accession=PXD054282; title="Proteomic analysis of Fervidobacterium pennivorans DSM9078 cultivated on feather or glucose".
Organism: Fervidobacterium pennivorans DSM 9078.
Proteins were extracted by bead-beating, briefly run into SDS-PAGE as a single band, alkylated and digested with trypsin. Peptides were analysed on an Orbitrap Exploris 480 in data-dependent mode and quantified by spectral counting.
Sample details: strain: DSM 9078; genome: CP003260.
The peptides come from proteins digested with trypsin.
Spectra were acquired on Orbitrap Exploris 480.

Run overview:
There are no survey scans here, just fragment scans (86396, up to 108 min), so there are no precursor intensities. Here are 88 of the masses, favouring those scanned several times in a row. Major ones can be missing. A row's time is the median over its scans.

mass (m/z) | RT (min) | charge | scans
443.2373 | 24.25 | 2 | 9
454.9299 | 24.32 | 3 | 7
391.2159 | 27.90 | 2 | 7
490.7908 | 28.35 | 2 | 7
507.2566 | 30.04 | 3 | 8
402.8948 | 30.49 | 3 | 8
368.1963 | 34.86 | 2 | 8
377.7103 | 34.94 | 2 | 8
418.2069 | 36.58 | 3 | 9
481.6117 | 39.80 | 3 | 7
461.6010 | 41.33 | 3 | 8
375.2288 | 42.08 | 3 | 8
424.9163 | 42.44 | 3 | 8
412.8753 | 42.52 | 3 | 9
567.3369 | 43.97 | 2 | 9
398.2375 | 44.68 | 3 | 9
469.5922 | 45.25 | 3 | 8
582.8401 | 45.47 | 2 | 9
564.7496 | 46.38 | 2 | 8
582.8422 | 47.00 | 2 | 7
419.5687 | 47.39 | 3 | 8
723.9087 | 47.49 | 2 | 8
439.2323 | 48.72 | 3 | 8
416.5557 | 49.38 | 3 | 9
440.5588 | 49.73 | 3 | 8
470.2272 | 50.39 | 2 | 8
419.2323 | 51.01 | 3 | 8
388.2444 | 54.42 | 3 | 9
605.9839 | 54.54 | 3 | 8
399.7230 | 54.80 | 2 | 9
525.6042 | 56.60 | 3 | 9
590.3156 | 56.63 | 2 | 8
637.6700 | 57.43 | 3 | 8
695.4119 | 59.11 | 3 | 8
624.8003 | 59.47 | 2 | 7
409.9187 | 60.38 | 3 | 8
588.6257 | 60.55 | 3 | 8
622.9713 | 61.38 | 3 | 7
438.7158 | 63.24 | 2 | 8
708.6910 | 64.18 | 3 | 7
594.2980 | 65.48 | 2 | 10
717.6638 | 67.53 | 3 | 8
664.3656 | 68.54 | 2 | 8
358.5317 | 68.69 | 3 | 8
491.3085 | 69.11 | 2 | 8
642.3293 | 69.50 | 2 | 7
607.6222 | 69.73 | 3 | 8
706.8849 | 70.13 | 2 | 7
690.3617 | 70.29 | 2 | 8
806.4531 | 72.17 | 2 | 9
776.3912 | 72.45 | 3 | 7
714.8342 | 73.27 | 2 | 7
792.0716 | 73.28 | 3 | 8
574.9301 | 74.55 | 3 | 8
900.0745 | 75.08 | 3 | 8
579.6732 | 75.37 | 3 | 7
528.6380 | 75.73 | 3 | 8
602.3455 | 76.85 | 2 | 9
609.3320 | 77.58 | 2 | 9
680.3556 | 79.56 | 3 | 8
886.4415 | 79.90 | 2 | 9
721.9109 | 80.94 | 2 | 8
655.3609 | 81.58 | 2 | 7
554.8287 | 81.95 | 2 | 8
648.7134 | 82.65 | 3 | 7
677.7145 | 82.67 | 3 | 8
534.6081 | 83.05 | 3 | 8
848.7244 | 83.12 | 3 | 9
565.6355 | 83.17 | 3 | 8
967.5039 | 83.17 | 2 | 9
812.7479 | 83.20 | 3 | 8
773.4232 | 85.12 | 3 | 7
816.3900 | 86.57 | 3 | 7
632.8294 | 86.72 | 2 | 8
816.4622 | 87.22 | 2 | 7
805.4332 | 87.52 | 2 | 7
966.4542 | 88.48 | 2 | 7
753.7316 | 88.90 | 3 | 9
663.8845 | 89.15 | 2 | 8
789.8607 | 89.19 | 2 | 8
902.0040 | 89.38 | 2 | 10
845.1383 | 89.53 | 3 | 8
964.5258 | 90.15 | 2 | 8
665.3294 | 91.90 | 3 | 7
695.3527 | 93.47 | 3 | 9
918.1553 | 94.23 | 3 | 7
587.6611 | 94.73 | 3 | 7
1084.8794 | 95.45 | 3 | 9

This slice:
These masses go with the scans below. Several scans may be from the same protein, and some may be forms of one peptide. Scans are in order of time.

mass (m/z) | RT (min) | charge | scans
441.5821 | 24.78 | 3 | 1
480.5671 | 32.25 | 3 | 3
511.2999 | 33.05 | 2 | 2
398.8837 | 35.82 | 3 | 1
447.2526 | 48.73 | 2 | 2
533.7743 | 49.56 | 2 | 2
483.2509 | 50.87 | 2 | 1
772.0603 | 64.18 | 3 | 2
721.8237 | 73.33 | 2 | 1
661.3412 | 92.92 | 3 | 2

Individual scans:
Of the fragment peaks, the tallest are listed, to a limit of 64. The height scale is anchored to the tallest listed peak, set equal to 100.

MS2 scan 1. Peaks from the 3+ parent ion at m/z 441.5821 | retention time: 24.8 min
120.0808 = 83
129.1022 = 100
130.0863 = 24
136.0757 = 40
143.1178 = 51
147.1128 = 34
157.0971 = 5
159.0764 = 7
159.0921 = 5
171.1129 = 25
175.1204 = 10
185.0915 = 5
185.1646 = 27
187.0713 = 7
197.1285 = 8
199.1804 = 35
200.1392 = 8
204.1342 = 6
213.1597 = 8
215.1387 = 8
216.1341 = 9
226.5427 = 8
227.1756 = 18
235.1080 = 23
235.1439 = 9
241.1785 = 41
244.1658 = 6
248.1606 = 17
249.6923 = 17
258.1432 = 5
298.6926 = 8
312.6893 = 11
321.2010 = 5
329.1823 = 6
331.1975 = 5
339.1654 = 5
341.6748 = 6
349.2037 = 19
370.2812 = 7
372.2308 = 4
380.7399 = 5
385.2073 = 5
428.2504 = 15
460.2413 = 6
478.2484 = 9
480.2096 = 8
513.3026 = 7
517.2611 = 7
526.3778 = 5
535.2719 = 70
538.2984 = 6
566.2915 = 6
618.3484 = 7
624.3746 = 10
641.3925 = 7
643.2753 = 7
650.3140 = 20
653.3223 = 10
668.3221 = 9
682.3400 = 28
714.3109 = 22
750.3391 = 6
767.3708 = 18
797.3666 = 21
Labelled peaks: 147.1128 is y1 | 248.1606 is y2 | 349.2037 is y3 | 478.2484 is y4 | 535.2719 is y5 | 682.3400 is y6 | 341.6748 is y6²⁺ | 797.3666 is y7 | 129.1022 is b2²⁺ | 370.2812 is b3 | 526.3778 is b5 | 641.3925 is b6 | 321.2010 is b6²⁺ | 538.2984 is b10²⁺ | 130.0863 is y1-NH3 | 331.1975 is y3-H2O | 460.2413 is y4-H2O | 517.2611 is y5-H2O | 624.3746 is b6-NH3 | 312.6893 is b6-NH3²⁺ | 143.1178 is int(LG-CO) | 157.0971 is int(GV) | 159.0764 is int(GE-CO) | 171.1129 is int(LG) | 187.0713 is int(GE) | 385.2073 is int(LGVD) | 120.0808 is F immonium
Assignment: KKLGVDFGETTK
Assignment confidence: confident

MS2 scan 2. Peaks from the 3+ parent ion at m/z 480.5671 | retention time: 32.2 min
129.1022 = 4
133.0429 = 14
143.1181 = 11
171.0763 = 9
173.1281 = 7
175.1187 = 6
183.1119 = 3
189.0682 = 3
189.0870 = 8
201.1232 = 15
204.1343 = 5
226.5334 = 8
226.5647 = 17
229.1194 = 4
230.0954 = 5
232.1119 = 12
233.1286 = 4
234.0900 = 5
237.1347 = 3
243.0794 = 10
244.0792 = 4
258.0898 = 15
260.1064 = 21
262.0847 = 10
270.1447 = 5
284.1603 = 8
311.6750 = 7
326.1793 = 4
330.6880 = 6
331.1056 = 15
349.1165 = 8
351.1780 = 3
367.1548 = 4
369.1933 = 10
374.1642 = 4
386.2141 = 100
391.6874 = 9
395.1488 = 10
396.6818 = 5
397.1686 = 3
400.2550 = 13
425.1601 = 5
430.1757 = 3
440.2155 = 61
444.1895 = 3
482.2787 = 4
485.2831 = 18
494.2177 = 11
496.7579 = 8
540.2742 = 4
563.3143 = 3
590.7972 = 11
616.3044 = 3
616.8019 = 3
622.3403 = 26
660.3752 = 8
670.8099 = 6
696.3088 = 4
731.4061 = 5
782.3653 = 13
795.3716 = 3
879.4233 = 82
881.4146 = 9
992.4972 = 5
Labelled peaks: 175.1187 is y1 | 386.2141 is y4 | 485.2831 is y5 | 622.3403 is y6 | 311.6750 is y6²⁺ | 782.3653 is y7 | 391.6874 is y7²⁺ | 879.4233 is y8 | 440.2155 is y8²⁺ | 496.7579 is y9²⁺ | 540.2742 is y10²⁺ | 590.7972 is y11²⁺ | 670.8099 is y12²⁺ | 260.1064 is b2 | 430.1757 is b4-H2O | 232.1119 is a2 | 171.0763 is int(TS-H2O) | 173.1281 is int(SL-CO) | 183.1119 is int(SL-H2O) | 189.0870 is int(TS) | 201.1232 is int(SL) | 230.0954 is int(PC(cam)-CO) | 234.0900 is int(C(cam)T-CO) | 237.1347 is int(HV) | 258.0898 is int(PC(cam)) | 262.0847 is int(C(cam)T) | 331.1056 is int(C(cam)TS-H2O) | 349.1165 is int(C(cam)TS) | 395.1488 is int(PC(cam)H) | 494.2177 is int(PC(cam)HV) | 133.0429 is C(cam) immonium
Assignment: VC(cam)TSLPC(cam)HVPGGR
Assignment confidence: confident

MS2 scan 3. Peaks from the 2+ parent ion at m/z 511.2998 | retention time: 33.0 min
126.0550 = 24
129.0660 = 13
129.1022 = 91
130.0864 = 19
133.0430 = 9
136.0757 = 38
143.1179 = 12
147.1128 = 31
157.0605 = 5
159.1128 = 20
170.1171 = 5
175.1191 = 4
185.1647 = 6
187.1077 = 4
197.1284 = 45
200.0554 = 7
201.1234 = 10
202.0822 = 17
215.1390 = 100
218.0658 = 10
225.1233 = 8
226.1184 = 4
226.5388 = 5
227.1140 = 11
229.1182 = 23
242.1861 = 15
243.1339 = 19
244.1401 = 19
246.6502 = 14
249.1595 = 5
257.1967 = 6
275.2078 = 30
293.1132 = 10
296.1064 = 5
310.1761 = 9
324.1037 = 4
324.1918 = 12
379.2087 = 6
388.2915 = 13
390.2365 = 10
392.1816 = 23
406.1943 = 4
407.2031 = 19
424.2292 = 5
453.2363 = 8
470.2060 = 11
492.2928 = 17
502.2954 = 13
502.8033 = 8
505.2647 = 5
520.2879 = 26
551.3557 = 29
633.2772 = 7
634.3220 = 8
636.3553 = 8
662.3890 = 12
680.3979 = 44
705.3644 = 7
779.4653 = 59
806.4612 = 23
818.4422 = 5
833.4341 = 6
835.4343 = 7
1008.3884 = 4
Labelled peaks: 147.1128 is y1 | 275.2078 is y2 | 388.2915 is y3 | 551.3557 is y4 | 680.3979 is y5 | 779.4653 is y6 | 390.2365 is y6²⁺ | 243.1339 is b2 | 129.1022 is y1-H2O | 130.0864 is y1-NH3 | 257.1967 is y2-H2O | 662.3890 is y5-H2O | 225.1233 is b2-H2O | 324.1918 is b3-H2O | 453.2363 is b4-H2O | 215.1390 is a2 | 502.2954 is p-H2O²⁺ | 201.1234 is int(VE-CO) | 229.1182 is int(VE) | 242.1861 is int(LK) | 293.1132 is int(EY) | 392.1816 is int(VEY) | 406.1943 is int(EYL) | 505.2647 is int(IVEY) | 136.0757 is Y immonium
Assignment: EIVEYLKK
Assignment confidence: confident

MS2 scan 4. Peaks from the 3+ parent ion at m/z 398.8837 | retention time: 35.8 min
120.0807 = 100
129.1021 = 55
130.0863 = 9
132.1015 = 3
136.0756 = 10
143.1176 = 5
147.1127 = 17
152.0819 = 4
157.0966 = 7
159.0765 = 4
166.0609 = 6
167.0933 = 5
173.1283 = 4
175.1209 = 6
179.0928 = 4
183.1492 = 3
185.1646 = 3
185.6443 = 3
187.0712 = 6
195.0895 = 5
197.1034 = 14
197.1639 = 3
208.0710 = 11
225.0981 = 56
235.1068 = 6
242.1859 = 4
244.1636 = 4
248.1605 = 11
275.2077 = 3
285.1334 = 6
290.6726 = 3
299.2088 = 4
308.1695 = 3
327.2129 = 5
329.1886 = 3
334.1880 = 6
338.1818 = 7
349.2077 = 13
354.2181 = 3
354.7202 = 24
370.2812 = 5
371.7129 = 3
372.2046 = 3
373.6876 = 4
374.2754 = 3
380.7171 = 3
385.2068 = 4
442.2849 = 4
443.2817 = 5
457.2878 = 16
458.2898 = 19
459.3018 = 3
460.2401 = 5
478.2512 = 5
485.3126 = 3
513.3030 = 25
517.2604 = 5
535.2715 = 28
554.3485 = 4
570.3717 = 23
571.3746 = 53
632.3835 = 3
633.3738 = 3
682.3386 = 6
Relative to scan 1, the neutral mass is about 128.10 Da lighter. Recurring here: scan 1's y1, y2, y3, y4, y5 and y6. Shifted by that mass: that scan's b3 to 242.1859 (b2 here), b6 to 513.3030 (b5 here).
Labelled peaks: 147.1127 is y1 | 248.1605 is y2 | 349.2077 is y3 | 478.2512 is y4 | 535.2715 is y5 | 682.3386 is y6 | 242.1859 is b2 | 299.2088 is b3 | 513.3030 is b5 | 129.1021 is y1-H2O | 130.0863 is y1-NH3 | 460.2401 is y4-H2O | 517.2604 is y5-H2O | 385.2068 is int(LGVD) | 120.0807 is F immonium
Assignment: KLGVDFGETTK
Assignment confidence: confident

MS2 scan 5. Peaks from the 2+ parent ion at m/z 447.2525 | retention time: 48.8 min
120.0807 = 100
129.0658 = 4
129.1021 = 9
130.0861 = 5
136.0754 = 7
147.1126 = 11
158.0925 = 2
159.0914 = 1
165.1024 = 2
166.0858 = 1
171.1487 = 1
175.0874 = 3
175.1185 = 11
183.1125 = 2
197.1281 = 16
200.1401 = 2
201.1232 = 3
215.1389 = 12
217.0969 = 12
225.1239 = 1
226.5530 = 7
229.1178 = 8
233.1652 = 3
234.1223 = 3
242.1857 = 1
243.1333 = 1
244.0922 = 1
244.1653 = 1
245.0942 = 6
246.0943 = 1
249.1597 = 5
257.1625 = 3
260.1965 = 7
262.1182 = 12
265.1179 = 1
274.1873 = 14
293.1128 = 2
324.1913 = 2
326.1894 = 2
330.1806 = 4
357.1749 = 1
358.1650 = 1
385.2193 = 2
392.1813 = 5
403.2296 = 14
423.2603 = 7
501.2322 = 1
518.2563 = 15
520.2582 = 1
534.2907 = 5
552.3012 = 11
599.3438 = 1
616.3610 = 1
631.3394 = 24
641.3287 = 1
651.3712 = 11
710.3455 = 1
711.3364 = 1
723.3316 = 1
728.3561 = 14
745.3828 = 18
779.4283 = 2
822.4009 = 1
Compared with scan 3, this peptide measures about 128.09 Da lighter. Shared peaks include that scan's b2 and y1. Shifted by that mass, divided by the ion's charge: that scan's y3 to 260.1965 (y2 here), y4 to 423.2603 (y3 here), y5 to 552.3012 (y4 here), y6 to 651.3712 (y5 here), y6²⁺ to 326.1894 (y5²⁺ here).
Labelled peaks: 147.1126 is y1 | 260.1965 is y2 | 423.2603 is y3 | 552.3012 is y4 | 651.3712 is y5 | 326.1894 is y5²⁺ | 243.1333 is b2 | 129.1021 is y1-H2O | 130.0861 is y1-NH3 | 242.1857 is y2-H2O | 534.2907 is y4-H2O | 225.1239 is b2-H2O | 324.1913 is b3-H2O | 215.1389 is a2 | 136.0754 is Y immonium
Assignment: EIVEYLK
Assignment confidence: fairly confident

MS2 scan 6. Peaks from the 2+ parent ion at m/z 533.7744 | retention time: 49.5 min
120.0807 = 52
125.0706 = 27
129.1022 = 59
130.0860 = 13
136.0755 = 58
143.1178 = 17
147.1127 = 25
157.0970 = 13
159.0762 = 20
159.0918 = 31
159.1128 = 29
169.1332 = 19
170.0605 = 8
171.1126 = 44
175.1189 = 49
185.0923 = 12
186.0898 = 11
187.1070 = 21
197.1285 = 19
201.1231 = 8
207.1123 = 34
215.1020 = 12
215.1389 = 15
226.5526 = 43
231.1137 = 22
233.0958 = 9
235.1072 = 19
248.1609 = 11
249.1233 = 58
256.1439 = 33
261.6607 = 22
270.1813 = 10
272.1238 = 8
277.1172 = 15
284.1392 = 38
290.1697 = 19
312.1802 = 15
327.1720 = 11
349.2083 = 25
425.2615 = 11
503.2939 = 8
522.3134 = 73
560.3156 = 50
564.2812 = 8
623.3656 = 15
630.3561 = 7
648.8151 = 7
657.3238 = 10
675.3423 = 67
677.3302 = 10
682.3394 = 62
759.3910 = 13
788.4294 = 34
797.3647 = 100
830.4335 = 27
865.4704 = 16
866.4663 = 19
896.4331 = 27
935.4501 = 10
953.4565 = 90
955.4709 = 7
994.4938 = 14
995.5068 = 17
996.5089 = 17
Compared with scan 4, the neutral mass is about 128.10 Da lighter. Shared peaks include that scan's y1, y2, y3 and y6. Moved by the same mass: that scan's b3 to 171.1126 (b2 here).
Labelled peaks: 147.1127 is y1 | 248.1609 is y2 | 349.2083 is y3 | 682.3394 is y6 | 797.3647 is y7 | 896.4331 is y8 | 953.4565 is y9 | 171.1126 is b2 | 270.1813 is b3 | 129.1022 is y1-H2O | 130.0860 is y1-NH3 | 935.4501 is y9-H2O | 143.1178 is a2 | 272.1238 is int(GVD) | 120.0807 is F immonium
Assignment: LGVDFGETTK
Assignment confidence: confident

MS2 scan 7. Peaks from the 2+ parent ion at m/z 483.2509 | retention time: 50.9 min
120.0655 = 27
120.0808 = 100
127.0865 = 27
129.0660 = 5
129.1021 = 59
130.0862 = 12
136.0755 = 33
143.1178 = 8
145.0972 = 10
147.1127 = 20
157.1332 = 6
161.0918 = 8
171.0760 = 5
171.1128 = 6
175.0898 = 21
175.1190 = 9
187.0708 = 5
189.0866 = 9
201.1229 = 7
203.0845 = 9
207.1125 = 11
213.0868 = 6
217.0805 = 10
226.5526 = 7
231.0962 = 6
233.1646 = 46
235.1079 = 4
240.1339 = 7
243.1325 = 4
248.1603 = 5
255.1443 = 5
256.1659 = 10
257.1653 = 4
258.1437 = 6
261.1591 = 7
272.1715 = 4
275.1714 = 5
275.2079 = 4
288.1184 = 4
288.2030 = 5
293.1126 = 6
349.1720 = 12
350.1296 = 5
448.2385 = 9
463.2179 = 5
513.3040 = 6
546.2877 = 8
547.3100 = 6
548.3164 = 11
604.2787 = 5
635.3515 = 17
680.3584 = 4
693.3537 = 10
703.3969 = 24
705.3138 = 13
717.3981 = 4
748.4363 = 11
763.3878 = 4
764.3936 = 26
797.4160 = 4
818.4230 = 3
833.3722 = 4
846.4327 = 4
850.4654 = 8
Labelled peaks: 120.0655 is y1 | 513.3040 is b5 | 717.3981 is b7 | 846.4327 is b8 | 231.0962 is y2-H2O | 288.1184 is y3-H2O | 120.0808 is F immonium
Assignment: KLGVDFGET
Assignment confidence: tentative

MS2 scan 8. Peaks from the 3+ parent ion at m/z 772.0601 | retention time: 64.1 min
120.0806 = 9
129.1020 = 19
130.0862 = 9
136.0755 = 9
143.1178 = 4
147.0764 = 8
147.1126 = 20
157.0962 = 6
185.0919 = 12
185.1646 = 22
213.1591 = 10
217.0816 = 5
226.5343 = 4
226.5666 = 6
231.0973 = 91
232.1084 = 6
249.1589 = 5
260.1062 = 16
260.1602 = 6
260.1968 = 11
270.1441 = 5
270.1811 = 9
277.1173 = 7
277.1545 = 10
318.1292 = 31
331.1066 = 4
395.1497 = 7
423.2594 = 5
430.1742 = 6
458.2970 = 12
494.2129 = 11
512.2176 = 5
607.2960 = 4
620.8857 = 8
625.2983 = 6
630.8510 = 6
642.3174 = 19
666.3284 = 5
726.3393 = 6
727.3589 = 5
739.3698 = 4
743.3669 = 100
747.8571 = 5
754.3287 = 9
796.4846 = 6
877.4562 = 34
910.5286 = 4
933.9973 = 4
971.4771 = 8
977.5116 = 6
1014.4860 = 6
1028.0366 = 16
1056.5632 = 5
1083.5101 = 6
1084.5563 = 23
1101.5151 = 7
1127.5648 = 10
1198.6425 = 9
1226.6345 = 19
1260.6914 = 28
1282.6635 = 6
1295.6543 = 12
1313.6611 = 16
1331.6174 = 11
Compared with scan 2, the neutral mass is about 874.48 Da heavier. The peaks in common include scan 2's b2. Moved by the same mass, divided by the ion's charge: that scan's y4 to 1260.6914 (y11 here), y8²⁺ to 877.4562 (y15²⁺ here), y9²⁺ to 933.9973 (y16²⁺ here), y10²⁺ to 977.5116 (y17²⁺ here), y11²⁺ to 1028.0366 (y18²⁺ here).
Labelled peaks: 147.1126 is y1 | 260.1968 is y2 | 423.2594 is y3 | 1260.6914 is y11 | 630.8510 is y11²⁺ | 877.4562 is y15²⁺ | 933.9973 is y16²⁺ | 977.5116 is y17²⁺ | 1028.0366 is y18²⁺ | 260.1062 is b2 | 129.1020 is y1-H2O | 130.0862 is y1-NH3 | 430.1742 is b4-H2O | 232.1084 is a2 | 395.1497 is int(PC(cam)H) | 136.0755 is Y immonium
Assignment: VC(cam)TSLPC(cam)HVPGGREIVEYLK
Assignment confidence: fairly confident

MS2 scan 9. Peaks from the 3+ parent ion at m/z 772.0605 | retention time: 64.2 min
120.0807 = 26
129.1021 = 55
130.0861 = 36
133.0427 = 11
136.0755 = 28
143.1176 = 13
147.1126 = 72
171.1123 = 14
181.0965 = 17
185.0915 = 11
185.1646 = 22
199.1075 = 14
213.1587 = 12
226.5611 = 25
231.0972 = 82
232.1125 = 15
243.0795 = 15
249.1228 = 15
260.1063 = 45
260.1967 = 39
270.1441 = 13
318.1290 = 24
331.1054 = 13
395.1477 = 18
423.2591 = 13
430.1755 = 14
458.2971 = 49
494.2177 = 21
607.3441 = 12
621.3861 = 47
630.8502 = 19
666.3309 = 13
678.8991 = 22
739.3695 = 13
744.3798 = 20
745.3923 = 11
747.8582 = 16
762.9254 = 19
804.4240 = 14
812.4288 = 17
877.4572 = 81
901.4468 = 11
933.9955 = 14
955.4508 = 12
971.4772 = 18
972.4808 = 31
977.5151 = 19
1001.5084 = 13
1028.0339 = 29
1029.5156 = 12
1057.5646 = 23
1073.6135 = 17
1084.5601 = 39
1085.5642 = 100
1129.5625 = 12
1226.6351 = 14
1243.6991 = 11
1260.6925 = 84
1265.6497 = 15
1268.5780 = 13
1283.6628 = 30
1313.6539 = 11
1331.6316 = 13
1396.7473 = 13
The same precursor as scan 8 and at about the same time. The peaks in common include that scan's y2, y3, y11, y11²⁺, y15²⁺, y16²⁺, y17²⁺ and y18²⁺.
Labelled peaks: 147.1126 is y1 | 260.1967 is y2 | 423.2591 is y3 | 1260.6925 is y11 | 630.8502 is y11²⁺ | 877.4572 is y15²⁺ | 933.9955 is y16²⁺ | 977.5151 is y17²⁺ | 1028.0339 is y18²⁺ | 260.1063 is b2 | 129.1021 is y1-H2O | 130.0861 is y1-NH3 | 430.1755 is b4-H2O | 232.1125 is a2 | 395.1477 is int(PC(cam)H) | 494.2177 is int(PC(cam)HV) | 133.0427 is C(cam) immonium | 136.0755 is Y immonium
Assignment: VC(cam)TSLPC(cam)HVPGGREIVEYLK
Assignment confidence: fairly confident

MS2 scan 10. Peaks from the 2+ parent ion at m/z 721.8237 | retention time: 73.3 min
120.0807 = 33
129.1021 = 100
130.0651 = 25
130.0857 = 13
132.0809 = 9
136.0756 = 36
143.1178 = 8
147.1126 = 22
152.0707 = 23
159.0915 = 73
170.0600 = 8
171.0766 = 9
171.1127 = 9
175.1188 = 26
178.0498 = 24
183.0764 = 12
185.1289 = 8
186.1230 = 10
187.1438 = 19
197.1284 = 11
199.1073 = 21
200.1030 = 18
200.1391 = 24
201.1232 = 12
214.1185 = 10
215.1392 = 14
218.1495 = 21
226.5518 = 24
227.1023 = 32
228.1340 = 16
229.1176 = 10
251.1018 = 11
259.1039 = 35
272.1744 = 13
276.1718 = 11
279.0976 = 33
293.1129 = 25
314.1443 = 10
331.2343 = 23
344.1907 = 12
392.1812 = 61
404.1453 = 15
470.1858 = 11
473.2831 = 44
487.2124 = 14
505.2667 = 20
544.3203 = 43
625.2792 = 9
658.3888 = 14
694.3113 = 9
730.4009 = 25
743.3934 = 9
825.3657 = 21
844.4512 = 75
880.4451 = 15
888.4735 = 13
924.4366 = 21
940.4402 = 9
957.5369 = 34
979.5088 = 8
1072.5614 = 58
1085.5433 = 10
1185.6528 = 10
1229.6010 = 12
Labelled peaks: -
Assignment: no confident match

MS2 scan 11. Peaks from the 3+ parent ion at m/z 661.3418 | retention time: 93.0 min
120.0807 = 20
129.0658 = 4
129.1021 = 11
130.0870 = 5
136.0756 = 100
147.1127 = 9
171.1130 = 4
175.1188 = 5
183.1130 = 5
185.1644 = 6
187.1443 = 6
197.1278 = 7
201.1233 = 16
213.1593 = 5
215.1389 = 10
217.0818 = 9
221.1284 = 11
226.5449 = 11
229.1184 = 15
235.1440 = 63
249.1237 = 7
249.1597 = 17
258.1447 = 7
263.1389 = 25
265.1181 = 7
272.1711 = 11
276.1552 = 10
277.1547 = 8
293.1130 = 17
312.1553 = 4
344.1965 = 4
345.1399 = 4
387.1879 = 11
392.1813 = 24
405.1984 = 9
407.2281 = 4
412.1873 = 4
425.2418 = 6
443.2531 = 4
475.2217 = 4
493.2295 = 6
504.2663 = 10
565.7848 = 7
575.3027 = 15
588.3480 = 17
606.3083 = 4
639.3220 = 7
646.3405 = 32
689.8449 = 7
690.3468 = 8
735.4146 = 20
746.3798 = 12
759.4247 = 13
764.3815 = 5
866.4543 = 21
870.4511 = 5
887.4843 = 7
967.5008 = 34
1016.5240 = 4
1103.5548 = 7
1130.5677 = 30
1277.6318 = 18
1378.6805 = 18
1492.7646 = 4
Labelled peaks: 175.1188 is y1 | 272.1711 is y2 | 588.3480 is y5 | 735.4146 is y6 | 866.4543 is y7 | 967.5008 is y8 | 1130.5677 is y9 | 565.7848 is y9²⁺ | 1277.6318 is y10 | 639.3220 is y10²⁺ | 1378.6805 is y11 | 689.8449 is y11²⁺ | 746.3798 is y12²⁺ | 263.1389 is b2 | 392.1813 is b3 | 235.1440 is a2 | 185.1644 is int(VL-CO) | 187.1443 is int(LT-CO) | 197.1278 is int(LT-H2O) | 201.1233 is int(EV-CO) | 213.1593 is int(VL) | 215.1389 is int(LT) | 221.1284 is int(TF-CO) | 229.1184 is int(EV) | 249.1237 is int(TF) | 265.1181 is int(YT) | 293.1130 is int(YE) | 412.1873 is int(TFY) | 443.2531 is int(EVLT) | 120.0807 is F immonium | 136.0756 is Y immonium | 690.3468 is y11²⁺ iso1
Assignment: VYEVLTFYTMFSTKPR
Assignment confidence: confident

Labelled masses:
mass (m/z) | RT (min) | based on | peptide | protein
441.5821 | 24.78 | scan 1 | KKLGVDFGETTK | NADH-quinone oxidoreductase, E subunit (H9UCH5)
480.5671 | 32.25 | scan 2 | VC(cam)TSLPC(cam)HVPGGR | NADH-quinone oxidoreductase, E subunit (H9UCH5)
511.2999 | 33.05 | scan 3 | EIVEYLKK | NADH-quinone oxidoreductase, E subunit (H9UCH5)
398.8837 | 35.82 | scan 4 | KLGVDFGETTK | NADH-quinone oxidoreductase, E subunit (H9UCH5)
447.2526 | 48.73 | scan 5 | EIVEYLK | NADH-quinone oxidoreductase, E subunit (H9UCH5)
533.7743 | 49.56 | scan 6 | LGVDFGETTK | NADH-quinone oxidoreductase, E subunit (H9UCH5)
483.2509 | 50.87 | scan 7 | KLGVDFGET (uncertain) | NADH-quinone oxidoreductase, E subunit (H9UCH5), if the peptide is right
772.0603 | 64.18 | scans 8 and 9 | VC(cam)TSLPC(cam)HVPGGREIVEYLK | NADH-quinone oxidoreductase, E subunit (H9UCH5)
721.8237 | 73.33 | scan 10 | not assigned | -
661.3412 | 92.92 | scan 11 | VYEVLTFYTMFSTKPR | NADH-quinone oxidoreductase, E subunit (H9UCH5)

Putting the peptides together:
- Scans 1, 2, 3, 4, 5, 6, 8, 9 and 11: 8 peptides of NADH-quinone oxidoreductase, E subunit (Ferpe_1117, H9UCH5). These scans cover residues 59-74 and 81-112 of its 161 residues. Scan 7 may belong here too.